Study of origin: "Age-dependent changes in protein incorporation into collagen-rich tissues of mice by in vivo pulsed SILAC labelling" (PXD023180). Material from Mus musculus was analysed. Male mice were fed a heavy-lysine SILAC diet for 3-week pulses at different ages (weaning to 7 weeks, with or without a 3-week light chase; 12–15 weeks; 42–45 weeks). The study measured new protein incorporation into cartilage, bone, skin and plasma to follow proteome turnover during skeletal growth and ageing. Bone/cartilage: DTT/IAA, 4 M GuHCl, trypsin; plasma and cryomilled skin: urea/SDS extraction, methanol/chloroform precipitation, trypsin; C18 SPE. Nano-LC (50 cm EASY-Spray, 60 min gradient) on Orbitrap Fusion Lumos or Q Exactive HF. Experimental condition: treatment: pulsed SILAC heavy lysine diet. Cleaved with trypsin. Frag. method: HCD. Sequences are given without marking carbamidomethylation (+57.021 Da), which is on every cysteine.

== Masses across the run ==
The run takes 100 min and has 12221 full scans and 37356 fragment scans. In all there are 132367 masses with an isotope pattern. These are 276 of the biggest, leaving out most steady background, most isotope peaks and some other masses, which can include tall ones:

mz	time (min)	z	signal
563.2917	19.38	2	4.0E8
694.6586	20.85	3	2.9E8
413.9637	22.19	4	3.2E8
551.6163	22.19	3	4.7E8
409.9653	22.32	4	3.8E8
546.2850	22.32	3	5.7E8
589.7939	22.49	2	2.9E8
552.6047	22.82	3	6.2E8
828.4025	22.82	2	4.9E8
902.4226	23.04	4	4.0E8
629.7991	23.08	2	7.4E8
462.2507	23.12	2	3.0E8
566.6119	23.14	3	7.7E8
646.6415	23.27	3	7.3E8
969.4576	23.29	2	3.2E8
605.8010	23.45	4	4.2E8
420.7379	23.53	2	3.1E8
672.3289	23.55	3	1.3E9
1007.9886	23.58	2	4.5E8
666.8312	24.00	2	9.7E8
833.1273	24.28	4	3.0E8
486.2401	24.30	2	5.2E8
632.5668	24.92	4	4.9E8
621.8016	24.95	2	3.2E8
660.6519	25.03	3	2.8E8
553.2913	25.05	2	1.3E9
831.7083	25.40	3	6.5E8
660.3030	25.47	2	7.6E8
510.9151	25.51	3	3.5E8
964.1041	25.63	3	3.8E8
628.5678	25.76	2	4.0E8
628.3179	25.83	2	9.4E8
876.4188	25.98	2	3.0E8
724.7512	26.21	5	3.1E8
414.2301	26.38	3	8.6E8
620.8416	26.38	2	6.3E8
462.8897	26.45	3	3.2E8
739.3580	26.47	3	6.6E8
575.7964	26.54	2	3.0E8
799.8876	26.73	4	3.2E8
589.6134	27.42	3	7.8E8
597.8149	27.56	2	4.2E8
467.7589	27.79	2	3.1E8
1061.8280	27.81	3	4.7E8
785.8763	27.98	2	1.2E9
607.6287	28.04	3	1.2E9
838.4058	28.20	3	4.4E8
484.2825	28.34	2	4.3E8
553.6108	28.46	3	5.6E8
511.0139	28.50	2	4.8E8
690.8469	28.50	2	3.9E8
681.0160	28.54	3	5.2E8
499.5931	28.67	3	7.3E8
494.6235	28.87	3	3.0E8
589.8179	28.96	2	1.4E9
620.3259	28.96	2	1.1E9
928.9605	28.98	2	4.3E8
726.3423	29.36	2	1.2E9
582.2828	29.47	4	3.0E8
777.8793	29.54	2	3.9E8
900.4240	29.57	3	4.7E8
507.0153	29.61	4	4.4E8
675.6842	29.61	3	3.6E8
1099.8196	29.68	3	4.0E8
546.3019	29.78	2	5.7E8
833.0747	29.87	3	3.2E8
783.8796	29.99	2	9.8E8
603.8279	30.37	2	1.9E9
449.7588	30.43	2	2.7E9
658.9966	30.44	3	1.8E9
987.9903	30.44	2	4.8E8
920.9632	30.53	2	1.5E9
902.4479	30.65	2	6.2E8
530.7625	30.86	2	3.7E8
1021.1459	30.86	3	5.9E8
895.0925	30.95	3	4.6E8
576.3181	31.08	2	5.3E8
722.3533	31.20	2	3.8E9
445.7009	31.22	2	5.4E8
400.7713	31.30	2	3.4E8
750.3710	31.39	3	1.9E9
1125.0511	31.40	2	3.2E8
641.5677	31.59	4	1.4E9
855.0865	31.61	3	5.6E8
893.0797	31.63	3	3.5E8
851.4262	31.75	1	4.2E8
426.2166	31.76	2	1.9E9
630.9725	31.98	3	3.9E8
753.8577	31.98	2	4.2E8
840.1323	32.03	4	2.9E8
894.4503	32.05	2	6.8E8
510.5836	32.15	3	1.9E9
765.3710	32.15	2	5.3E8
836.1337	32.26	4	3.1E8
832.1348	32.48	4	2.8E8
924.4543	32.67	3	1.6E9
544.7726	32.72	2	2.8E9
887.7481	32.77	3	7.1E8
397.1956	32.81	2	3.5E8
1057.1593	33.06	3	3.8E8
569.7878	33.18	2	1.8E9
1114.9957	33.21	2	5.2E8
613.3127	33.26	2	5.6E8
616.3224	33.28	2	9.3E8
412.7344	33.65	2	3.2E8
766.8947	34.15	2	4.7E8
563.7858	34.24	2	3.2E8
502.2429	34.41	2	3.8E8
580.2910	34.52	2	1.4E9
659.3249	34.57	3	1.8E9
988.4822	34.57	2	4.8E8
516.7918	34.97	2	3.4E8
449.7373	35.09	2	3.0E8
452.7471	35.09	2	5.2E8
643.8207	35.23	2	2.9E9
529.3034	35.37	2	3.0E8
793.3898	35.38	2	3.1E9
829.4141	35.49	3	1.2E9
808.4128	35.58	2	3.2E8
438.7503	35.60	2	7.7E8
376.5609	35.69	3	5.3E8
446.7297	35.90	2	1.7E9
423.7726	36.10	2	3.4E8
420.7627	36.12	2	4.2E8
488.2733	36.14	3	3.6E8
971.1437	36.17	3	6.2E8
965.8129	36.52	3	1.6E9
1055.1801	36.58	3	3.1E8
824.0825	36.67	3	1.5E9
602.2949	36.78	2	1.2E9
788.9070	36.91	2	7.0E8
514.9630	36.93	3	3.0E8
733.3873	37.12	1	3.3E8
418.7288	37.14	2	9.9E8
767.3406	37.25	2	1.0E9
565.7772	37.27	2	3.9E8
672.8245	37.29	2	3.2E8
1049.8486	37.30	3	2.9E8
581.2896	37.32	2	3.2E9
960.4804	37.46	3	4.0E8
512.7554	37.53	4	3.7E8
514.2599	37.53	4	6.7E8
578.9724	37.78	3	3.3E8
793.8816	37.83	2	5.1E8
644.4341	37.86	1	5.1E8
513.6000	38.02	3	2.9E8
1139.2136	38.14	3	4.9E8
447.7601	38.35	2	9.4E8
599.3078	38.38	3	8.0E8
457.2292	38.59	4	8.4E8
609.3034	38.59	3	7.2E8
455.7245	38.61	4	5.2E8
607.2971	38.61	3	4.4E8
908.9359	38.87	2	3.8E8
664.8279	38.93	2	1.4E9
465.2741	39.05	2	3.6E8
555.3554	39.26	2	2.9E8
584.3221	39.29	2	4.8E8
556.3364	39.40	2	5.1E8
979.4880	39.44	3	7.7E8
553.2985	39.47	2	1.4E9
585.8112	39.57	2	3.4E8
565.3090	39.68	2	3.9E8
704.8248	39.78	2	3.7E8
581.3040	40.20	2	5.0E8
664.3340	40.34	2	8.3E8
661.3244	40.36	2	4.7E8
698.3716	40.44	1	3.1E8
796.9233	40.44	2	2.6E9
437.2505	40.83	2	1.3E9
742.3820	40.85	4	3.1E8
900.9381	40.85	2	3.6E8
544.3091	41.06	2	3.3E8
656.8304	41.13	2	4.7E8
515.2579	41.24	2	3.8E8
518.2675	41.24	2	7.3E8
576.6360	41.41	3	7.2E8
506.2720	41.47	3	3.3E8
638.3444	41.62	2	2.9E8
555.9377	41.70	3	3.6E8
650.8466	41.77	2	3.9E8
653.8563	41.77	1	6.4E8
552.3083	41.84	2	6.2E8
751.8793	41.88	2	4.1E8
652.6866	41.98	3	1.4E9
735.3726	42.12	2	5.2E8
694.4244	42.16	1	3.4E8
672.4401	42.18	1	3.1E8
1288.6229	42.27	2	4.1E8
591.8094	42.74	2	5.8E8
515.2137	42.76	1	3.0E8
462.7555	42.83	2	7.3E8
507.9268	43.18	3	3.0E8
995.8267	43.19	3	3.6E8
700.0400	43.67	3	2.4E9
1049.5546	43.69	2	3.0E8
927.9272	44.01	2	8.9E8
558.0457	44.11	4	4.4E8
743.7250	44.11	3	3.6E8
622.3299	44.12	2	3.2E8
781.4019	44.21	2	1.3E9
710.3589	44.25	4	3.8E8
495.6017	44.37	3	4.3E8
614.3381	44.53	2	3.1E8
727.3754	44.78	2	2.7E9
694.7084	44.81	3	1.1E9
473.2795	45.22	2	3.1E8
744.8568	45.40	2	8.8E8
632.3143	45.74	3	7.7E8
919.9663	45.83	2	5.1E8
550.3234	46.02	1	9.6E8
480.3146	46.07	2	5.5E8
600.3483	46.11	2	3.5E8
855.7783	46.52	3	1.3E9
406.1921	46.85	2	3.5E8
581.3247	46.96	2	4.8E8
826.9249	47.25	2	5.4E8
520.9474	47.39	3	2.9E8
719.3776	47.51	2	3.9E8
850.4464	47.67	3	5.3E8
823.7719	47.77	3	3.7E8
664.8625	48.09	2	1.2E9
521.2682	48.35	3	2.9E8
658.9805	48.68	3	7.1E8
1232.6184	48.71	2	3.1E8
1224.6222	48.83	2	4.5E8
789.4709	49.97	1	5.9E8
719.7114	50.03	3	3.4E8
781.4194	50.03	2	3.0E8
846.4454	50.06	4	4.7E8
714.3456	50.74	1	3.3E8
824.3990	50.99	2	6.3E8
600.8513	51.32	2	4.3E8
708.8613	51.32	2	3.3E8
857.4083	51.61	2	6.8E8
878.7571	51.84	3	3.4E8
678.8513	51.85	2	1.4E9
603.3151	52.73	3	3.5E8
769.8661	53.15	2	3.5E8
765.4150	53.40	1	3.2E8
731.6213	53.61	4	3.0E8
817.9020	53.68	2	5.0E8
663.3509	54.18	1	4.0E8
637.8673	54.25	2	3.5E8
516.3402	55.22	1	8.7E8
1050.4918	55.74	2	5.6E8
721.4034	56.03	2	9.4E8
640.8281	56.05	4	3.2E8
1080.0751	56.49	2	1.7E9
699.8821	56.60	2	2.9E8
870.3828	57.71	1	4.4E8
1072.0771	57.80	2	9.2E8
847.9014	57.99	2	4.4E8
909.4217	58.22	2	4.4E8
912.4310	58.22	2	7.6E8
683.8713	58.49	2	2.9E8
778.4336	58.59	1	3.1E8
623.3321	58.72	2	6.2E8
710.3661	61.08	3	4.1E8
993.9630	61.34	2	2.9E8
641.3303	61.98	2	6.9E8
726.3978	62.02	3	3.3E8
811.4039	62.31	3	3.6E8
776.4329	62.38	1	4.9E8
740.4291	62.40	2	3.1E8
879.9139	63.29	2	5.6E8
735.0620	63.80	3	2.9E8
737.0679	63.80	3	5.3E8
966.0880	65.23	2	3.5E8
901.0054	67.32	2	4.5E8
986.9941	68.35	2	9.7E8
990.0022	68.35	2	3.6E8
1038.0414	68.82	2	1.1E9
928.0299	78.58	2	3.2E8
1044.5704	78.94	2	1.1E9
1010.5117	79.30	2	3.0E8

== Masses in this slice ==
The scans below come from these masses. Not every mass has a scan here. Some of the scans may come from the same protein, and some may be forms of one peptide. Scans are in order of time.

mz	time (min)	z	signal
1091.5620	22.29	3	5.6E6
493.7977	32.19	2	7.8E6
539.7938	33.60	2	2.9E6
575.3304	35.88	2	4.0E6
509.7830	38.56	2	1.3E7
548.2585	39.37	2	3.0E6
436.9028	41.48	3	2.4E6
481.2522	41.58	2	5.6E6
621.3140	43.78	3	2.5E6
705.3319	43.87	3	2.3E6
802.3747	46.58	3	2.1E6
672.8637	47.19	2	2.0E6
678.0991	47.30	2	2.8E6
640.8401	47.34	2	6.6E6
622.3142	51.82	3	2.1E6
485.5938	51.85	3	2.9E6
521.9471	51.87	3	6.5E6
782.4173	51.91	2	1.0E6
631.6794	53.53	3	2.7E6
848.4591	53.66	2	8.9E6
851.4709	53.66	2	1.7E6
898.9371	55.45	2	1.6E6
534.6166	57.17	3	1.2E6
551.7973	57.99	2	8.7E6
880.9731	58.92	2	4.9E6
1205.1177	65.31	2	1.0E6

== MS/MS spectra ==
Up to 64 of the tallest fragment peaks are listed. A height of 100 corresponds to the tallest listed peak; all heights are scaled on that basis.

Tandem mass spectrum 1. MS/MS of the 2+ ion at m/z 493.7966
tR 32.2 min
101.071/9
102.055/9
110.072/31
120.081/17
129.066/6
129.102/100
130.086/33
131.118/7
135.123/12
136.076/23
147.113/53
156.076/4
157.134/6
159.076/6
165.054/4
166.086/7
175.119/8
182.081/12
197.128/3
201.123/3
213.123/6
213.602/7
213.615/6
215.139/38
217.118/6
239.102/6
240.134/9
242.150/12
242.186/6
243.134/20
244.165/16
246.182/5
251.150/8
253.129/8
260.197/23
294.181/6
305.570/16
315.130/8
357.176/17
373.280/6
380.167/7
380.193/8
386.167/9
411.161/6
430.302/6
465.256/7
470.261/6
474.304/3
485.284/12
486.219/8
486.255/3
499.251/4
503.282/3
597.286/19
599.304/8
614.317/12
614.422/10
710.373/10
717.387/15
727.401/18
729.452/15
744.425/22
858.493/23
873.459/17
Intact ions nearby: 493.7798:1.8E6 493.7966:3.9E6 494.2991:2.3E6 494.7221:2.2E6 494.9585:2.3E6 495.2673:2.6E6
Fragment matches: 147.113 = y1 +K, 260.197 = y2 +L, 373.280 = y3 +I, 614.422 = y5 +LQ, 729.452 = y6 +D, 858.493 = y7 +E, 486.255 = b4, 614.317 = b5 +Q, 727.401 = b6 +I, 129.102 = y1-H2O, 130.086 = y1-NH3, 242.186 = y2-H2O, 240.134 = b2-H2O, 597.286 = b5-NH3, 710.373 = b6-NH3, 485.284 = parent-NH3^2+, 357.176 = DLQ internal, 470.261 = DLQI internal, 486.219 = EDLQ internal, 101.071 = imm Q, 102.055 = imm E
Match: KEDLQILK (0.99)

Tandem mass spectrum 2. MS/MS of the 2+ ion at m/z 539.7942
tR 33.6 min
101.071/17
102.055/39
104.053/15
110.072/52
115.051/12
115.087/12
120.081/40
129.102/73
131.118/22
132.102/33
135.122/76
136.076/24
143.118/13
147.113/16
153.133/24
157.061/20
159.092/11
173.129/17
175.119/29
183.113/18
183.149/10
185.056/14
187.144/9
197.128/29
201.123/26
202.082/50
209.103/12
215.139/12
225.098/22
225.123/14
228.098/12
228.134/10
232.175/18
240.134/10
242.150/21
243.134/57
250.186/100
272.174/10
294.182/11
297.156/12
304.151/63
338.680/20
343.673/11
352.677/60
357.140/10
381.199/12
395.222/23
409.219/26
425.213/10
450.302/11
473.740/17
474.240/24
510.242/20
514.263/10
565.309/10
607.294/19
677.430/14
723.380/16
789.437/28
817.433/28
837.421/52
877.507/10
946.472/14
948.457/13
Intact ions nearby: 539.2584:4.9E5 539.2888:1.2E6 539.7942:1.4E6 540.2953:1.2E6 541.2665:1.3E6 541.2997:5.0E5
Fragment matches: 153.133 = y1 +K[+6.0201], 250.186 = y2 +P, 450.302 = y4 +SI, 677.430 = y6 +NI, 877.507 = y8 +AE, 202.082 = b2 +SN, 135.122 = y1-H2O, 232.175 = y2-H2O, 789.437 = y7-NH3, 395.222 = y7-NH3^2+, 185.056 = b2-NH3, 102.055 = imm E
Match: SNAENISIPK[+6.0201] (0.99)

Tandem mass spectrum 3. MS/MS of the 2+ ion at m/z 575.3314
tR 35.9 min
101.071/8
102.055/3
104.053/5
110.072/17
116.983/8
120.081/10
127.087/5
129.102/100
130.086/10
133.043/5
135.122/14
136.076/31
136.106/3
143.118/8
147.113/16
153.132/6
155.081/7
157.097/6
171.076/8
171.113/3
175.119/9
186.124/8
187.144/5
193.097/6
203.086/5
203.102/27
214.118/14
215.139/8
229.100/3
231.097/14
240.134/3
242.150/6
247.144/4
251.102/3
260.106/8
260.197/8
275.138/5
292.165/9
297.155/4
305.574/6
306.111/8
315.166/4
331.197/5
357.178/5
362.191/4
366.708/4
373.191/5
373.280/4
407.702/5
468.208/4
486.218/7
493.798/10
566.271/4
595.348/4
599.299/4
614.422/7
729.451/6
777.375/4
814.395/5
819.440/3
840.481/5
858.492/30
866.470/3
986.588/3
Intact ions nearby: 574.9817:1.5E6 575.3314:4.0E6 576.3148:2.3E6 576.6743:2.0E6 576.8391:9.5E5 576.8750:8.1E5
Compared with scan 1, the neutral mass is about 163.07 Da heavier. The peaks in common include that scan's y1, y2, y3, y5, y6 and y7. Moved by the same mass: that scan's b5 to 777.375 (b6 here).
Fragment matches: 147.113 = y1 +K, 260.197 = y2 +L, 373.280 = y3 +I, 614.422 = y5 +LQ, 729.451 = y6 +D, 858.492 = y7 +E, 986.588 = y8 +K, 493.798 = y8^2+, 292.165 = b2 +YK, 777.375 = b6, 129.102 = y1-H2O, 130.086 = y1-NH3, 840.481 = y7-H2O, 275.138 = b2-NH3, 260.106 = b4-NH3^2+, 357.178 = DLQ internal, 486.218 = EDLQ internal, 101.071 = imm Q, 102.055 = imm E, 136.076 = imm Y
Match: YKEDLQILK (0.99)

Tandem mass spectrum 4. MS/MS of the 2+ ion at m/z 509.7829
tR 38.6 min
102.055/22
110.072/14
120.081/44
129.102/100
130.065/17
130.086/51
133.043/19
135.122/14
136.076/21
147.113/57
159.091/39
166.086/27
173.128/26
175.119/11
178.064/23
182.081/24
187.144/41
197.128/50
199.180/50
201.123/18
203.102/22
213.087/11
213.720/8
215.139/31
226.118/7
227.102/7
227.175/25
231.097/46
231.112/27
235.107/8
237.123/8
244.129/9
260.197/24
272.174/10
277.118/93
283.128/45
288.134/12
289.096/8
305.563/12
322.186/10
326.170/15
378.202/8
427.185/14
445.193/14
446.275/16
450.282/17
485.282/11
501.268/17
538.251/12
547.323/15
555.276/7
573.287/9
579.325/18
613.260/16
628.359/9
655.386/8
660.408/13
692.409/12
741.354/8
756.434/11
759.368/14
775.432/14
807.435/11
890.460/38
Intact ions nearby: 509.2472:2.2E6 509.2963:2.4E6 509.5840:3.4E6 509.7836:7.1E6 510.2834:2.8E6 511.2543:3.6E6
Fragment matches: 147.113 = y1 +K, 260.197 = y2 +L, 446.275 = y3 +W, 547.323 = y4 +T, 660.408 = y5 +L, 775.432 = y6 +D, 890.460 = y7 +D, 244.129 = b2 +KD, 573.287 = b5 +DLT, 759.368 = b6 +W, 129.102 = y1-H2O, 130.086 = y1-NH3, 226.118 = b2-H2O, 227.102 = b2-NH3, 555.276 = b5-H2O, 741.354 = b6-H2O, 501.268 = parent-NH3^2+, 445.193 = DDLT internal, 159.091 = imm W
Match: KDDLTWLK (0.99)

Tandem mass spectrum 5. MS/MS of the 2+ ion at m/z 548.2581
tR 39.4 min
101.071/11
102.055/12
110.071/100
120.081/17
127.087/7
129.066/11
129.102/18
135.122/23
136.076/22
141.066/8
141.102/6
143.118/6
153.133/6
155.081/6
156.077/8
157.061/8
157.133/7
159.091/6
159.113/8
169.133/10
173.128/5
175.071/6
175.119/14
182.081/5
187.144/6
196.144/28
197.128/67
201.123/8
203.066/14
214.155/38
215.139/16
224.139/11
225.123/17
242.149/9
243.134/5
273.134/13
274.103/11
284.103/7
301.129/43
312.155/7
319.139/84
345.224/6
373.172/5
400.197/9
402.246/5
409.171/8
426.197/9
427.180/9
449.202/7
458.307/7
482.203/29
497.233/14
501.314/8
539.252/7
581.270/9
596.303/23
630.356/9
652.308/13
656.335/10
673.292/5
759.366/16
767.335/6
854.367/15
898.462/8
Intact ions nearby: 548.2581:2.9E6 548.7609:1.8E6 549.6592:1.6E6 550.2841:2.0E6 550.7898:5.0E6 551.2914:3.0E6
Fragment matches: 182.081 = y1 +Y, 319.139 = y2 +H, 482.203 = y3 +Y, 581.270 = y4 +V, 652.308 = y5 +A, 767.335 = y6 +D, 854.367 = y7 +S, 242.149 = b2 +QL, 301.129 = y2-H2O, 224.139 = b2-H2O, 225.123 = b2-NH3, 312.155 = b3-NH3, 426.197 = b4-H2O, 427.180 = b4-NH3, 497.233 = b5-H2O, 596.303 = b6-H2O, 759.366 = b7-H2O, 101.071 = a1, 214.155 = a2, 539.252 = parent-H2O^2+, 173.128 = LS-CO internal, 175.071 = SD-CO internal, 201.123 = LS internal, 203.066 = SD internal, 274.103 = SDA internal, 373.172 = SDAV internal, 400.197 = VYH internal, 449.202 = DAVY internal, 110.071 = imm H, 136.076 = imm Y
Match: QLSDAVYHY (0.99)

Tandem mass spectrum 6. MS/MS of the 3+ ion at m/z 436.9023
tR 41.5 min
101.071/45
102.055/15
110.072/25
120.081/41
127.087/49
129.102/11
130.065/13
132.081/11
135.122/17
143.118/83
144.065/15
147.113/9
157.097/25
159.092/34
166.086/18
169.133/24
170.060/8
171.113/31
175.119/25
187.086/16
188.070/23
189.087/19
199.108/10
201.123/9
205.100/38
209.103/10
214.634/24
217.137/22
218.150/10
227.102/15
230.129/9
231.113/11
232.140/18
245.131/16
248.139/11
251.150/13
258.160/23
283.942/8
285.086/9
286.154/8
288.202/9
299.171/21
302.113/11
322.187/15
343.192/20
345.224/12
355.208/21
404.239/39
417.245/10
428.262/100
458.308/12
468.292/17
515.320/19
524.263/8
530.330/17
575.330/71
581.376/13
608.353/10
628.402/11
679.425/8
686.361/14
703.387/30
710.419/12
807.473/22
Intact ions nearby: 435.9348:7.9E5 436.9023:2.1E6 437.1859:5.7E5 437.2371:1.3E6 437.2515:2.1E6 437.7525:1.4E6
Fragment matches: 147.113 = y1 +K, 218.150 = y2 +A, 355.208 = y3 +H, 468.292 = y4 +L, 581.376 = y5 +I, 710.419 = y6 +E, 807.473 = y7 +P, 404.239 = y7^2+, 286.154 = b2 +VW, 129.102 = y1-H2O, 201.123 = y2-NH3, 258.160 = a2, 102.055 = imm E, 110.072 = imm H, 159.092 = imm W
Match: VWDTPEILHAK (0.98)

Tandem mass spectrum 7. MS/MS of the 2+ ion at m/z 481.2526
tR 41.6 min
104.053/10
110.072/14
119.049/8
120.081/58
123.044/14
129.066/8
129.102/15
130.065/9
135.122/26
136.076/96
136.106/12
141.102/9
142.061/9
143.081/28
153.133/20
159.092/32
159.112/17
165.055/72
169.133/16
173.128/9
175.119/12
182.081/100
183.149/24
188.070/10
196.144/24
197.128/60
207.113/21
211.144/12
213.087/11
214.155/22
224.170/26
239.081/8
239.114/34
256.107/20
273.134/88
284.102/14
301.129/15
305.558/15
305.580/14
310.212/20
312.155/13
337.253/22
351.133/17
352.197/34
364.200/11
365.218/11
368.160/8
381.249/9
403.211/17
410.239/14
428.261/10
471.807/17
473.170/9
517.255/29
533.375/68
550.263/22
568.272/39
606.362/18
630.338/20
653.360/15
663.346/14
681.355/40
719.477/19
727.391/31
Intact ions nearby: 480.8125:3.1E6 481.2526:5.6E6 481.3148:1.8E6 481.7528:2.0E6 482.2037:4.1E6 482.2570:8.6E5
Fragment matches: 182.081 = y1 +Y, 239.114 = b2 +TH, 352.197 = b3 +L, 568.272 = b5 +SE, 681.355 = b6 +L, 550.263 = b5-H2O, 663.346 = b6-H2O, 653.360 = a6, 110.072 = imm H, 136.076 = imm Y
Match: THLSELVY (0.98)

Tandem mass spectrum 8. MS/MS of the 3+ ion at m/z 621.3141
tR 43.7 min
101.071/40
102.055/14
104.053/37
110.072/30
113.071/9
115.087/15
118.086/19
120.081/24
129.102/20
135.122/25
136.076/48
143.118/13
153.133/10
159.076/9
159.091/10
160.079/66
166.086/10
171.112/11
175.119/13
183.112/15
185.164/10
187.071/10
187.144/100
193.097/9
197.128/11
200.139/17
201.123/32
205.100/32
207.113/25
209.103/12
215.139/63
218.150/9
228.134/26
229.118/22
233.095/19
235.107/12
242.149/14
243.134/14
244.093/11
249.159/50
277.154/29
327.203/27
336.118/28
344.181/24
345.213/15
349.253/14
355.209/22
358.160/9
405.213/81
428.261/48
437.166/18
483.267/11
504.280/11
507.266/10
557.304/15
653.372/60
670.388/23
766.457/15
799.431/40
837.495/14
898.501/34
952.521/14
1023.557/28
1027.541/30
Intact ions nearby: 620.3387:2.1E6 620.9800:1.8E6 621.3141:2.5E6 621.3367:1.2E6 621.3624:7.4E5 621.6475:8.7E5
Fragment matches: 218.150 = y2 +AK, 355.209 = y3 +H, 483.267 = y4 +Q, 653.372 = y6 +GI, 766.457 = y7 +I, 837.495 = y8 +A, 952.521 = y9 +D, 1023.557 = y10 +A, 233.095 = b2 +MT, 129.102 = y1-H2O, 200.139 = y2-H2O, 201.123 = y2-NH3, 205.100 = a2, 242.149 = AIG internal, 336.118 = GYD internal, 437.166 = TGYD internal, 101.071 = imm Q, 104.053 = imm M, 110.072 = imm H, 136.076 = imm Y
Match: MTGYDIRADAIGIQHAK selected as M+2 (0.90)

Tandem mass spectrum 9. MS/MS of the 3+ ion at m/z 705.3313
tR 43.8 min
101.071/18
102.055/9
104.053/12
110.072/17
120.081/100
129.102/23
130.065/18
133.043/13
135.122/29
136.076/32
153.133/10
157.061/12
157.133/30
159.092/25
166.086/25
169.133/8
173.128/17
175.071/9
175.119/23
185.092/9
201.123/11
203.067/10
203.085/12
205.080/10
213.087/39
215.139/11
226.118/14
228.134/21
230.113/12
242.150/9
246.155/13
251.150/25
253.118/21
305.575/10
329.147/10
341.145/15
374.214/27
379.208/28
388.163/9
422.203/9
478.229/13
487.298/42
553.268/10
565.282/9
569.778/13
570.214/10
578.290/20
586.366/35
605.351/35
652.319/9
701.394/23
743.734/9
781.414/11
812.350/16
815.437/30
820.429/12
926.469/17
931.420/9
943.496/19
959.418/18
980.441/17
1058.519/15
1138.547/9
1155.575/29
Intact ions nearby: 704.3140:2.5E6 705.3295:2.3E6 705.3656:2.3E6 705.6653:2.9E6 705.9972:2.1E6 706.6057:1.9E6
Fragment matches: 175.119 = y1 +R, 246.155 = y2 +A, 374.214 = y3 +Q, 487.298 = y4 +I, 586.366 = y5 +V, 701.394 = y6 +D, 815.437 = y7 +N, 943.496 = y8 +Q, 1058.519 = y9 +D, 1155.575 = y10 +P, 578.290 = y10^2+, 251.150 = b2 +LH, 379.208 = b3 +Q, 565.282 = b4 +W, 652.319 = b5 +S, 812.350 = b6 +C, 959.418 = b7 +F, 926.469 = y8-NH3, 1138.547 = y10-NH3, 569.778 = y10-NH3^2+, 931.420 = a7, 185.092 = PD-CO internal, 213.087 = PD internal, 242.150 = IQ internal, 329.147 = NDV internal, 341.145 = PDQ internal, 570.214 = PDQND internal, 101.071 = imm Q, 110.072 = imm H, 120.081 = imm F, 133.043 = imm C(cam), 159.092 = imm W
Match: LHQWSCFPDQNDVIQAR (0.99)

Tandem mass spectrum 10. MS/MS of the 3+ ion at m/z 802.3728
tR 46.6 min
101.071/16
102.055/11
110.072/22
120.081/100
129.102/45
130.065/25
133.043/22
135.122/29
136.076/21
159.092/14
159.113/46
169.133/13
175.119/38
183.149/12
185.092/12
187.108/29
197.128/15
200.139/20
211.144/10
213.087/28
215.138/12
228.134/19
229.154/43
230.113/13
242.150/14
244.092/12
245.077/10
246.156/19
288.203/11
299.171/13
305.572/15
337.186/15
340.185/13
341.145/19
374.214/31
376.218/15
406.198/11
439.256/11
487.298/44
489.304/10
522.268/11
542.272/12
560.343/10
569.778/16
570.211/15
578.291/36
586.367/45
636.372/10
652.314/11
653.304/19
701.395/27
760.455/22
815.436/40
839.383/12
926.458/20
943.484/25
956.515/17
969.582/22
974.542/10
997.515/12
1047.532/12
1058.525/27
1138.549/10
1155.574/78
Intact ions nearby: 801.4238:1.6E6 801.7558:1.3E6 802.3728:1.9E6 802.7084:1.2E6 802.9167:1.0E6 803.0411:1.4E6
Compared with scan 9, the neutral mass is about 291.12 Da heavier. Shared peaks include that scan's y3, y4, y5, y6, y7, y9, y10 and y10^2+. Moved by the same mass: that scan's b2 to 542.272 (b4 here).
Fragment matches: 175.119 = y1 +R, 246.156 = y2 +A, 374.214 = y3 +Q, 487.298 = y4 +I, 586.367 = y5 +V, 701.395 = y6 +D, 815.436 = y7 +N, 1058.525 = y9 +DQ, 1155.574 = y10 +P, 578.291 = y10^2+, 542.272 = b4, 1138.549 = y10-NH3, 569.778 = y10-NH3^2+, 652.314 = b5-H2O, 653.304 = b5-NH3, 839.383 = b6-NH3, 101.071 = a1, 185.092 = PD-CO internal, 213.087 = PD internal, 242.150 = IQ internal, 244.092 = DQ internal, 341.145 = PDQ internal, 570.211 = PDQND internal, 110.072 = imm H, 120.081 = imm F, 133.043 = imm C(cam), 136.076 = imm Y, 159.092 = imm W
Match: QYLHQWSCFPDQNDVIQAR (0.99)

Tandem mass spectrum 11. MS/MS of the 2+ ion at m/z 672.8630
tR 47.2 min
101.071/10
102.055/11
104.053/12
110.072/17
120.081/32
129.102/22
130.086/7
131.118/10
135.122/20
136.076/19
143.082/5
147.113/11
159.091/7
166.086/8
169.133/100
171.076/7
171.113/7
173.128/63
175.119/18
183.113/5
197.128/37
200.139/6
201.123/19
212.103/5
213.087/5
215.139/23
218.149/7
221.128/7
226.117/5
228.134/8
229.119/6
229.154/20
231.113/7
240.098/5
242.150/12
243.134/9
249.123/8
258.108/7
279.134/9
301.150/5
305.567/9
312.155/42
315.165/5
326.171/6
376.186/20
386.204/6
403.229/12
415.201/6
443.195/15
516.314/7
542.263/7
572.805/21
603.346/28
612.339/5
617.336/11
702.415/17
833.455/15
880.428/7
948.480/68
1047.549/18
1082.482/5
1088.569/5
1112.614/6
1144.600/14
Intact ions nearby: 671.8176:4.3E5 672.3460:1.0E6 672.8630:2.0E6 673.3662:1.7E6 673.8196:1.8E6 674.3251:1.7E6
Fragment matches: 147.113 = y1 +K, 218.149 = y2 +A, 403.229 = y4 +NA, 516.314 = y5 +I, 603.346 = y6 +S, 702.415 = y7 +V, 833.455 = y8 +M, 948.480 = y9 +D, 1047.549 = y10 +V, 1144.600 = y11 +P, 572.805 = y11^2+, 201.123 = b2 +SI, 129.102 = y1-H2O, 130.086 = y1-NH3, 200.139 = y2-H2O, 386.204 = y4-NH3, 183.113 = b2-H2O, 173.128 = a2, 312.155 = PVD internal, 315.165 = SIN internal, 443.195 = PVDM internal, 542.263 = PVDMV internal, 104.053 = imm M
Match: SIPVDMVSINAAK (0.99)

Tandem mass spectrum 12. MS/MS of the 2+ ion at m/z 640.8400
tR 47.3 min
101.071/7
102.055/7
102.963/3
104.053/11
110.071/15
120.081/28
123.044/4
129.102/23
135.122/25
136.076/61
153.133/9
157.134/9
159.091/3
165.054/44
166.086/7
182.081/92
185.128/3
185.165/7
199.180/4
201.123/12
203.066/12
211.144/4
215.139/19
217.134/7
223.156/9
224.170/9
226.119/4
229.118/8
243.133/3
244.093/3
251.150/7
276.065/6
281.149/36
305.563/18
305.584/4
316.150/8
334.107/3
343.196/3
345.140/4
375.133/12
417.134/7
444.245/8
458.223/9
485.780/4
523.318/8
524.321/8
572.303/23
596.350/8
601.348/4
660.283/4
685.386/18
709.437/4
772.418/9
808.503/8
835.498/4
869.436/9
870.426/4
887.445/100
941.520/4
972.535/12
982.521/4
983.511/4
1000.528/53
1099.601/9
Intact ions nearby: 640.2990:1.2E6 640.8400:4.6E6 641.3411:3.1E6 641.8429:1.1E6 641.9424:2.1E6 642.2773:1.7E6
Fragment matches: 182.081 = y1 +Y, 281.149 = y2 +V, 444.245 = b4, 572.303 = b5 +Q, 685.386 = b6 +I, 343.196 = b6^2+, 772.418 = b7 +S, 887.445 = b8 +D, 1000.528 = b9 +I, 1099.601 = b10 +V, 211.144 = b2-NH3, 869.436 = b8-H2O, 870.426 = b8-NH3, 982.521 = b9-H2O, 983.511 = b9-NH3, 972.535 = a9, 201.123 = VT internal, 203.066 = SD internal, 229.118 = DI internal, 244.093 = DQ internal, 316.150 = VTD internal, 345.140 = TDQ internal, 458.223 = TDQI internal, 101.071 = imm Q, 136.076 = imm Y
Match: KVTDQISDIVY (0.99)

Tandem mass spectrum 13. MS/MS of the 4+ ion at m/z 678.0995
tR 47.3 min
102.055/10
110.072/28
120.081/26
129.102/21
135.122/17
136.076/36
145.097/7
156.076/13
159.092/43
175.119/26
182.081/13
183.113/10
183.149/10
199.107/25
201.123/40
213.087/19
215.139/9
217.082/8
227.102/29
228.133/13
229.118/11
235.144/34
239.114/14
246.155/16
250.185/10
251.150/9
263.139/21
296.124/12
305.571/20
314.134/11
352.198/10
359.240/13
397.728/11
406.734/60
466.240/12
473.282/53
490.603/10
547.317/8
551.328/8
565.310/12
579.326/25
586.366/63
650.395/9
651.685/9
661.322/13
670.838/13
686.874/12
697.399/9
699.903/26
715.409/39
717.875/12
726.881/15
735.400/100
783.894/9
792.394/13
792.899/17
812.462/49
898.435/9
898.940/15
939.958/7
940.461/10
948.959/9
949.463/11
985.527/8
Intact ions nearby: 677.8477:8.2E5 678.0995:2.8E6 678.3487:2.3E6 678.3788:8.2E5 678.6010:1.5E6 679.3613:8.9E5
Fragment matches: 175.119 = y1 +R, 246.155 = y2 +A, 359.240 = y3 +L, 473.282 = y4 +N, 586.366 = y5 +I, 715.409 = y6 +E, 812.462 = y7 +P, 406.734 = y7^2+, 229.118 = b2 +EV, 726.881 = b12^2+, 792.394 = b13^2+ +M, 898.435 = b15^2+ +PD, 948.959 = b16^2+ +T, 697.399 = y6-H2O, 397.728 = y7-H2O^2+, 717.875 = b12-H2O^2+, 939.958 = b16-H2O^2+, 102.055 = a1, 201.123 = a2, 199.107 = TP internal, 213.087 = PD internal, 217.082 = DT internal, 227.102 = PE internal, 228.133 = IN internal, 251.150 = IH internal, 296.124 = PDT-H2O internal, 314.134 = PDT internal, 110.072 = imm H, 159.092 = imm W, 792.899 = b13^2+ M+1, 898.940 = b15^2+ M+1, 940.461 = b16-H2O^2+ M+1, 949.463 = b16^2+ M+1
Match: EVWDKDKTSIHIMPDTPEINLAR selected as M+1 (0.99)

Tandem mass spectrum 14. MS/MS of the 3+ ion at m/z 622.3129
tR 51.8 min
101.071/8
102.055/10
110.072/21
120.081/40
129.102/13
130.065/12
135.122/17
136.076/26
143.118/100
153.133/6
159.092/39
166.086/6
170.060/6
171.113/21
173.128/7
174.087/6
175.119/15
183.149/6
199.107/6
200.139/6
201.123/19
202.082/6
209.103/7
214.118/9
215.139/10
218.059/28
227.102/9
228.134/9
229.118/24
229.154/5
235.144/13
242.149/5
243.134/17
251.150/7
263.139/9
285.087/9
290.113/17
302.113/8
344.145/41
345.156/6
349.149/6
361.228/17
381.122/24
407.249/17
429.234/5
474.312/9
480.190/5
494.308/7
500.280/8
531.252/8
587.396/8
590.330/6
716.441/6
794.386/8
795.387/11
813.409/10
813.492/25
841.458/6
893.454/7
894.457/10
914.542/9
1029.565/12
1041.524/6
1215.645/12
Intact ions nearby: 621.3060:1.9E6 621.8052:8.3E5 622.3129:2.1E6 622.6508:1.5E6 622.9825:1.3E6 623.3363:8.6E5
Fragment matches: 153.133 = y1 +K[+6.0201], 361.228 = y3 +HA, 474.312 = y4 +L, 587.396 = y5 +I, 716.441 = y6 +E, 813.492 = y7 +P, 407.249 = y7^2+, 914.542 = y8 +T, 1029.565 = y9 +D, 1215.645 = y10 +W, 171.113 = b2 +GI, 228.134 = b3 +G, 135.122 = y1-H2O, 143.118 = a2, 200.139 = a3, 381.122 = GCY internal, 480.190 = GCYV internal, 590.330 = PEILH internal, 102.055 = imm E, 110.072 = imm H, 136.076 = imm Y, 159.092 = imm W
Match: GIGCYVWDTPEILHAK[+6.0201] (0.90)

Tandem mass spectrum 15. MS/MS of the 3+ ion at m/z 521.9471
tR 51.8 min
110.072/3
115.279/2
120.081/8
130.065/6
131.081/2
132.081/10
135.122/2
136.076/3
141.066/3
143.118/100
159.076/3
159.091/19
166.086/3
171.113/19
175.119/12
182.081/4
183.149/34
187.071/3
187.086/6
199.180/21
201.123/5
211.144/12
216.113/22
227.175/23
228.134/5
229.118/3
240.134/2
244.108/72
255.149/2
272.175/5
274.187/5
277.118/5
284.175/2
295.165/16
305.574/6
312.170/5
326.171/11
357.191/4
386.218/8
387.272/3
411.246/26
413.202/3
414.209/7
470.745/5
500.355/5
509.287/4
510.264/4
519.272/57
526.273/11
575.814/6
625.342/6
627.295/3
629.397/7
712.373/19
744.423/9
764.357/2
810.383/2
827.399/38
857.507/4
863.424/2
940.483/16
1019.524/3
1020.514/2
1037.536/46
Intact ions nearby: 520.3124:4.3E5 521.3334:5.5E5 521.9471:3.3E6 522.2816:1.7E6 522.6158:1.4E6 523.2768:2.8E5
Fragment matches: 175.119 = y1 +R, 274.187 = y2 +V, 411.246 = y3 +H, 526.273 = y4 +D, 625.342 = y5 +V, 712.373 = y6 +S, 827.399 = y7 +D, 940.483 = y8 +L, 470.745 = y8^2+, 1037.536 = y9 +P, 519.272 = y9^2+, 575.814 = y10^2+ +I, 171.113 = b2 +GI, 228.134 = b3 +G, 414.209 = b4 +W, 1019.524 = y9-H2O, 1020.514 = y9-NH3, 510.264 = y9-H2O^2+, 509.287 = b5-H2O, 143.118 = a2, 386.218 = a4, 183.149 = IP-CO internal, 201.123 = LD-CO internal, 211.144 = IP internal, 216.113 = GW-CO internal, 229.118 = LD internal, 244.108 = GW internal, 326.171 = PLD internal, 357.191 = IGW internal, 413.202 = PLDS internal, 627.295 = PLDSVD internal, 110.072 = imm H, 159.091 = imm W
Match: GIGWIPLDSVDHVR (0.99)

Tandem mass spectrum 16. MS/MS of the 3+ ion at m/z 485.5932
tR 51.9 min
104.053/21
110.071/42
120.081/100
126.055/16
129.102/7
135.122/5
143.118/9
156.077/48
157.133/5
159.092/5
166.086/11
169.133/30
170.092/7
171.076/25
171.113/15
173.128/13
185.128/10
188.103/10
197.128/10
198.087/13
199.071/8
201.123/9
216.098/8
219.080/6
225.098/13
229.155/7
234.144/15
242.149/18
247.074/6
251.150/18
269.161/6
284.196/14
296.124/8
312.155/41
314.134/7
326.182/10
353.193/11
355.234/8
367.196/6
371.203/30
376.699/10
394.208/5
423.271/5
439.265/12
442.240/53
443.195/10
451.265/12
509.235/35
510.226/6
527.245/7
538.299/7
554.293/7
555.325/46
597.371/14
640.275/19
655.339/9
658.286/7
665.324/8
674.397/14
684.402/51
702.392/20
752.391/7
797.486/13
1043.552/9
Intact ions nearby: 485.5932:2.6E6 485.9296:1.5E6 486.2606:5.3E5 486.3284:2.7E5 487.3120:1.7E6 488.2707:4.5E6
Fragment matches: 234.144 = y2 +SK, 371.203 = y3 +H, 597.371 = y5 +IL, 684.402 = y6 +S, 797.486 = y7 +L, 1043.552 = y9 +DM, 216.098 = b2 +QS, 527.245 = b5 +PVD, 658.286 = b6 +M, 129.102 = y1-H2O, 353.193 = y3-H2O, 655.339 = y12-NH3^2+, 198.087 = b2-H2O, 199.071 = b2-NH3, 296.124 = b3-NH3, 394.208 = b4-H2O, 509.235 = b5-H2O, 640.275 = b6-H2O, 188.103 = a2, 312.155 = PVD internal, 443.195 = PVDM internal, 451.265 = SILH internal, 104.053 = imm M, 110.071 = imm H
Match: QSPVDMLSILHSK (0.99)

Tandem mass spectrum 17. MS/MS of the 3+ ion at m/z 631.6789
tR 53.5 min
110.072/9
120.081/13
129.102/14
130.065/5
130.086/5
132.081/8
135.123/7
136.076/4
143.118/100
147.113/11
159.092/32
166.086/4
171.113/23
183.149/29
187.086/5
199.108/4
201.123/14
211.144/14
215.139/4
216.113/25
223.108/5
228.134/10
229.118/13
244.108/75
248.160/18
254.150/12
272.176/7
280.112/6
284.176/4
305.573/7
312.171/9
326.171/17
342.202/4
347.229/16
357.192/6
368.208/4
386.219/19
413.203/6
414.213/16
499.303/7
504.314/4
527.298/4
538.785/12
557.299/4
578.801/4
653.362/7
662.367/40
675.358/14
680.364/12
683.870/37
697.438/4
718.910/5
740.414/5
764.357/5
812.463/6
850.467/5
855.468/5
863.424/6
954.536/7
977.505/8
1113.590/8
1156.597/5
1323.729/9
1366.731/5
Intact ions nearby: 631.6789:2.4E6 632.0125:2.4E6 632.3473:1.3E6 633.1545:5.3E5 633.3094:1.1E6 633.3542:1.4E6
Against scan 15, this peptide measures about 329.20 Da heavier. The peaks in common include that scan's b2, b3 and b4. Shifted by that mass: scan 15's y1 to 504.314 (y4 here), y4 to 855.468 (y7 here), y5 to 954.536 (y8 here), y7 to 1156.597 (y10 here), y9 to 1366.731 (y12 here).
Fragment matches: 147.113 = y1 +K, 248.160 = y2 +T, 347.229 = y3 +V, 504.314 = y4 +R[+0.9840], 855.468 = y7 +DHV, 954.536 = y8 +V, 1156.597 = y10 +DS, 578.801 = y10^2+, 1366.731 = y12 +PL, 683.870 = y12^2+, 740.414 = y13^2+ +I, 171.113 = b2 +GI, 228.134 = b3 +G, 414.213 = b4 +W, 527.298 = b5 +I, 129.102 = y1-H2O, 130.086 = y1-NH3, 675.358 = y12-NH3^2+, 143.118 = a2, 386.219 = a4, 499.303 = a5, 183.149 = IP-CO internal, 201.123 = VT internal, 211.144 = IP internal, 216.113 = GW-CO internal, 229.118 = LD internal, 244.108 = GW internal, 326.171 = PLD internal, 357.192 = IGW internal, 413.203 = PLDS internal, 110.072 = imm H, 159.092 = imm W
Match: GIGWIPLDSVDHVR[+0.9840]VTK (0.90)

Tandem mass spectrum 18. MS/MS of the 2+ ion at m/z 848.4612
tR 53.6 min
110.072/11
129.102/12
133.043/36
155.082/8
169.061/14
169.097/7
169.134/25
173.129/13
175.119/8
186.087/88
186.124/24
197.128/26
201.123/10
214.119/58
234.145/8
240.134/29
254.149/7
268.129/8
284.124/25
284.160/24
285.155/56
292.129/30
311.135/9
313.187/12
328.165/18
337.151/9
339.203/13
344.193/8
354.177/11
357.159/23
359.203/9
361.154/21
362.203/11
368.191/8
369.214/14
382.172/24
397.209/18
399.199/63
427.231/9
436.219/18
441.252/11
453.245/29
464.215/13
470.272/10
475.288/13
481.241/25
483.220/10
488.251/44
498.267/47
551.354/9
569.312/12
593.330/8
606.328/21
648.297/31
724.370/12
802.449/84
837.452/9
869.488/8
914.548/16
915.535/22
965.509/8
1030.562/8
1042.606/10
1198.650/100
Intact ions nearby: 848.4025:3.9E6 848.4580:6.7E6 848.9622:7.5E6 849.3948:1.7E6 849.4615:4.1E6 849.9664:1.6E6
Fragment matches: 234.145 = y2 +SK, 362.203 = y3 +Q, 475.288 = y4 +L, 606.328 = y5 +M, 802.449 = y7 +PV, 915.535 = y8 +I, 1030.562 = y9 +D, 1198.650 = y11 +PA, 186.087 = b2 +AN, 285.155 = b3 +V, 399.199 = b4 +N, 498.267 = b5 +V, 129.102 = y1-H2O, 344.193 = y3-H2O, 169.061 = b2-NH3, 268.129 = b3-NH3, 382.172 = b4-NH3, 481.241 = b5-NH3, 470.272 = a5, 169.097 = PA internal, 169.134 = VP-CO internal, 186.124 = NV-CO internal, 197.128 = VP internal, 214.119 = NV internal, 284.124 = PAD internal, 313.187 = VNV internal, 397.209 = PADI internal, 427.231 = NVNV internal, 441.252 = IPVM internal, 569.312 = PVMLQ internal, 593.330 = PADIPV internal
Match: ANVNVPADIPVMLQSK (0.99)

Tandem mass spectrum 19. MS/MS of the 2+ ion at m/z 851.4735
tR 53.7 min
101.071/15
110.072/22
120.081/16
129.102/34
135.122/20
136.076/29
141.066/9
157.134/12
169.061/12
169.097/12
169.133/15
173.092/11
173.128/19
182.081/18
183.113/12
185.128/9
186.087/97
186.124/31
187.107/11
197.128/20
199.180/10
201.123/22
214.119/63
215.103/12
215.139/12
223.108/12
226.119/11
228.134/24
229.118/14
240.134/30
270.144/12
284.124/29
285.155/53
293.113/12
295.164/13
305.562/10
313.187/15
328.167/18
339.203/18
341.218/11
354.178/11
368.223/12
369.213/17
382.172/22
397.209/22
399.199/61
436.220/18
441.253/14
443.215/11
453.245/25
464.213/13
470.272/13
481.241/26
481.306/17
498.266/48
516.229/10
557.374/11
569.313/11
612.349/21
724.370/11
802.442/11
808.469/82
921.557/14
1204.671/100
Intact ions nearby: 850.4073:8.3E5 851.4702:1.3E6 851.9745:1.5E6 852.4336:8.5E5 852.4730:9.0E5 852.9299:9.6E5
Compared with scan 18, this peptide measures about 6.02 Da heavier. Recurring here: that scan's b2, b3, b4 and b5. Shifted by that mass: scan 18's y3 to 368.223, y4 to 481.306, y5 to 612.349, y7 to 808.469, y8 to 921.557.
Fragment matches: 368.223 = y3 +QSK[+6.0201], 481.306 = y4 +L, 612.349 = y5 +M, 808.469 = y7 +PV, 921.557 = y8 +I, 1204.671 = y11 +PAD, 186.087 = b2 +AN, 285.155 = b3 +V, 399.199 = b4 +N, 498.266 = b5 +V, 135.122 = y1-H2O, 169.061 = b2-NH3, 382.172 = b4-NH3, 481.241 = b5-NH3, 470.272 = a5, 284.124 = PAD internal, 313.187 = VNV internal, 328.167 = PVM internal, 397.209 = PADI internal, 441.253 = IPVM internal, 569.313 = PVMLQ internal, 101.071 = imm Q
Match: ANVNVPADIPVMLQSK[+6.0201] (0.90)

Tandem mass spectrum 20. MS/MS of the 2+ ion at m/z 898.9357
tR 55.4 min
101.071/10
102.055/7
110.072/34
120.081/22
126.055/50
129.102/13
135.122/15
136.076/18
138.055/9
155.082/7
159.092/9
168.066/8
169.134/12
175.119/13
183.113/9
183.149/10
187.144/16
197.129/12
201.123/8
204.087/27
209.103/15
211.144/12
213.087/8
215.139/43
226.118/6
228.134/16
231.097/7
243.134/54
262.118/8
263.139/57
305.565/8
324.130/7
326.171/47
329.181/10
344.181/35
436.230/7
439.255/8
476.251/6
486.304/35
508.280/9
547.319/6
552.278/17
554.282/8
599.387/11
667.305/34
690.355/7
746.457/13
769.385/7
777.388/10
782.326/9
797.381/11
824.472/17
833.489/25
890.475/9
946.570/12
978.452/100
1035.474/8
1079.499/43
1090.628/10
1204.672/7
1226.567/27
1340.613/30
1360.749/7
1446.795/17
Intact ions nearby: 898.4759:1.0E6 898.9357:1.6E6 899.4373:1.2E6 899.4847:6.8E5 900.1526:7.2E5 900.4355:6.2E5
Fragment matches: 552.278 = y4, 667.305 = y5 +D, 782.326 = y6 +D, 978.452 = y8 +PV, 1079.499 = y9 +T, 1226.567 = y10 +F, 1340.613 = y11 +N, 243.134 = b2 +IE, 344.181 = b3 +T, 326.171 = b3-H2O, 439.255 = b4-H2O, 554.282 = b5-NH3, 215.139 = a2, 169.134 = PV-CO internal, 197.129 = PV internal, 213.087 = ET-H2O internal, 228.134 = LN internal, 231.097 = ET internal, 262.118 = NF internal, 329.181 = TLN internal, 476.251 = TLNF internal, 102.055 = imm E, 120.081 = imm F, 136.076 = imm Y
Match: IETLNFTPVDDRVDY (0.99)

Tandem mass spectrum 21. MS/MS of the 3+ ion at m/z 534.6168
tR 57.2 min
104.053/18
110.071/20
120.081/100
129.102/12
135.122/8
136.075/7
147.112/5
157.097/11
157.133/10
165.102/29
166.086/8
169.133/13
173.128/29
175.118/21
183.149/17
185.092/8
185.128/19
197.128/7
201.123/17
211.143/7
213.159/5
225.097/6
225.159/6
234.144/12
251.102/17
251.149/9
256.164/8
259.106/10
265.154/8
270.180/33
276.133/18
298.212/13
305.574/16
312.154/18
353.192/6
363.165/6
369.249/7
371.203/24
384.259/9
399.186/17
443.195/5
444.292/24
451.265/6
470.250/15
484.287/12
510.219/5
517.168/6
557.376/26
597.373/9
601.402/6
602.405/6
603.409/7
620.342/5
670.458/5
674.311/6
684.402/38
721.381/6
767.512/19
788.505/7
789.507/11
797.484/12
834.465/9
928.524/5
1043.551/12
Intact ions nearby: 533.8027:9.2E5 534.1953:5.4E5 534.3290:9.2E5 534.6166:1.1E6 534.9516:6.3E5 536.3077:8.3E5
Relative to scan 16, the neutral mass is about 147.07 Da heavier. Shared peaks include scan 16's y2, y3, y5, y6, y7 and y9. Shifted by that mass: scan 16's b2 to 363.165 (b3 here), b5 to 674.311 (b6 here).
Fragment matches: 147.112 = y1 +K, 234.144 = y2 +S, 371.203 = y3 +H, 484.287 = y4 +L, 597.373 = y5 +I, 684.402 = y6 +S, 797.484 = y7 +L, 928.524 = y8 +M, 1043.551 = y9 +D, 620.342 = y11^2+ +PV, 276.133 = b2 +FQ, 363.165 = b3 +S, 674.311 = b6 +PVD, 129.102 = y1-H2O, 353.192 = y3-H2O, 259.106 = b2-NH3, 443.195 = b4-NH3, 312.154 = PVD internal, 399.186 = SPVD internal, 451.265 = SILH internal, 104.053 = imm M, 110.071 = imm H, 120.081 = imm F
Match: FQSPVDMLSILHSK (0.99)

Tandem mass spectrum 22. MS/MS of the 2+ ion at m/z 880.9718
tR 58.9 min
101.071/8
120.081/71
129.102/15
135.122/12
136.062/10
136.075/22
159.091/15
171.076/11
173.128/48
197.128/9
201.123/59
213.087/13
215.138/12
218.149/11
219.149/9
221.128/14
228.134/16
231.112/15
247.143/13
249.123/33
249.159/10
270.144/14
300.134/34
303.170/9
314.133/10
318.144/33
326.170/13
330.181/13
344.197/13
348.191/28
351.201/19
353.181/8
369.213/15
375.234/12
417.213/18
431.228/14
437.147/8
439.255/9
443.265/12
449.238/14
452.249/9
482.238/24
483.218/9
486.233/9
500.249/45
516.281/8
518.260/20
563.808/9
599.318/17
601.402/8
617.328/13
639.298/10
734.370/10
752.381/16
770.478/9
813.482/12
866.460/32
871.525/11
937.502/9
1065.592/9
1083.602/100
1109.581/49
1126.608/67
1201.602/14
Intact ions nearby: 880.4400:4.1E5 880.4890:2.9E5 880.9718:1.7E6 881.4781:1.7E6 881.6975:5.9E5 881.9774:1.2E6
Fragment matches: 218.149 = y2 +AK, 375.234 = y3 +R[+0.9840], 601.402 = y5 +LL, 813.482 = y7 +PD, 1126.608 = y10 +PDT, 563.808 = y10^2+, 201.123 = b2 +SI, 348.191 = b3 +F, 449.238 = b4 +T, 129.102 = y1-H2O, 1109.581 = y10-NH3, 330.181 = b3-H2O, 431.228 = b4-H2O, 518.260 = b5-H2O, 617.328 = b6-H2O, 173.128 = a2, 314.133 = PDT internal, 326.170 = PDL internal, 439.255 = PDLL internal, 639.298 = PDTPDL internal, 120.081 = imm F
Match: SIFTSVPDTPDLLR[+0.9840]AK (0.90)

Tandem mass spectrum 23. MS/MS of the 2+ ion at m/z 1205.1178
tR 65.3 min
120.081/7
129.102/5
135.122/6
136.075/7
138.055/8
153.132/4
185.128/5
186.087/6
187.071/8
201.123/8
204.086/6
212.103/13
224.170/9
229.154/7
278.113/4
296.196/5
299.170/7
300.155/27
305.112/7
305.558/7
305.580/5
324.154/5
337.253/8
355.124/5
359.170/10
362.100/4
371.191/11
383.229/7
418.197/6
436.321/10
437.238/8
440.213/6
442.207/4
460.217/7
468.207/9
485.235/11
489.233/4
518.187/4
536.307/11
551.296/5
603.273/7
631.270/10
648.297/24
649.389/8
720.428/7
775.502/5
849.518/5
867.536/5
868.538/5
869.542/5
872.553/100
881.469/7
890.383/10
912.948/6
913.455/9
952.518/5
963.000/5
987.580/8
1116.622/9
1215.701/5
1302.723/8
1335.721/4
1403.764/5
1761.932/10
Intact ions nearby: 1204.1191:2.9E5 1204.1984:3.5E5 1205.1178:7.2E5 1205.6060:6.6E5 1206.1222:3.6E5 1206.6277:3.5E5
Fragment matches: 153.132 = y1 +K[+6.0201], 224.170 = y2 +A, 337.253 = y3 +L, 436.321 = y4 +V, 775.502 = y7 +PEI, 872.553 = y8 +P, 987.580 = y9 +D, 1116.622 = y10 +E, 1302.723 = y12 +SV, 1403.764 = y13 +T, 1761.932 = y16 +PNF, 881.469 = y16^2+, 963.000 = y17^2+ +Y, 187.071 = b2 +DA, 300.155 = b3 +L, 371.191 = b4 +A, 485.235 = b5 +N, 648.297 = b6 +Y, 135.122 = y1-H2O, 468.207 = b5-NH3, 631.270 = b6-NH3, 185.128 = AL internal, 186.087 = AN internal, 212.103 = PN internal, 278.113 = NY internal, 299.170 = LAN internal, 324.154 = PPE internal, 359.170 = PNF internal, 437.238 = PPEI internal, 460.217 = PNFT internal, 536.307 = PPEIV internal, 649.389 = PPEIVL internal, 120.081 = imm F, 136.075 = imm Y
Match: DALANYPNFTSVEDPPEIVLAK[+6.0201] (0.99)

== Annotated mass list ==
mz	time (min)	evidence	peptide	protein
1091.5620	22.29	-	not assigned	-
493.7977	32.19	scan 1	KEDLQILK	Neb
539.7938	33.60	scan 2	SNAENISIPK[+6.0201]	Neb
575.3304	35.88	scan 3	YKEDLQILK	Neb
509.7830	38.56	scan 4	KDDLTWLK	Neb
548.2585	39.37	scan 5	QLSDAVYHY	Neb
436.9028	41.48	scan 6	VWDTPEILHAK	Neb
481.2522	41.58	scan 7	THLSELVY	Neb
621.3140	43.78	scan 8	MTGYDIRADAIGIQHAK selected as M+2	Neb
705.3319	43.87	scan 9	LHQWSCFPDQNDVIQAR	Neb
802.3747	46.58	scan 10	QYLHQWSCFPDQNDVIQAR	Neb
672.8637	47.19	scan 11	SIPVDMVSINAAK	Neb
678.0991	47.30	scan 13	EVWDKDKTSIHIMPDTPEINLAR selected as M+1	Neb
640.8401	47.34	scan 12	KVTDQISDIVY	Neb
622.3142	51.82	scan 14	GIGCYVWDTPEILHAK[+6.0201]	Neb
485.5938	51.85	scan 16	QSPVDMLSILHSK	Neb
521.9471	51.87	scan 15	GIGWIPLDSVDHVR	Neb
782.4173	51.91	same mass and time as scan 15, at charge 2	GIGWIPLDSVDHVR	Neb
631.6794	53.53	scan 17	GIGWIPLDSVDHVR[+0.9840]VTK	Neb
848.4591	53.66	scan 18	ANVNVPADIPVMLQSK	Neb
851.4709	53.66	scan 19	ANVNVPADIPVMLQSK[+6.0201]	Neb
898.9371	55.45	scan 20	IETLNFTPVDDRVDY	Neb
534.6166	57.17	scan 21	FQSPVDMLSILHSK	Neb
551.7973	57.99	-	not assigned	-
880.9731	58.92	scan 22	SIFTSVPDTPDLLR[+0.9840]AK	Neb
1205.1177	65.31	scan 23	DALANYPNFTSVEDPPEIVLAK[+6.0201]	Neb

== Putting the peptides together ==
- Scans 1, 2, 3, 4, 5, 6, 7, 8, 9, 10, 11, 12, 13, 14, 15, 16, 17, 18, 19, 20, 21, 22 and 23: 22 peptides of Nebulin (Neb, A0A571BF58). These scans cover residues 4428-4443, 4463-4479, 4540-4552, 4565-4583, 4652-4661, 4664-4686, 4781-4794, 4875-4889, 5087-5103, 5116-5137, 5558-5592, 5632-5640, 5815-5823, 5878-5885 and 5894-5909 of its 7523 residues.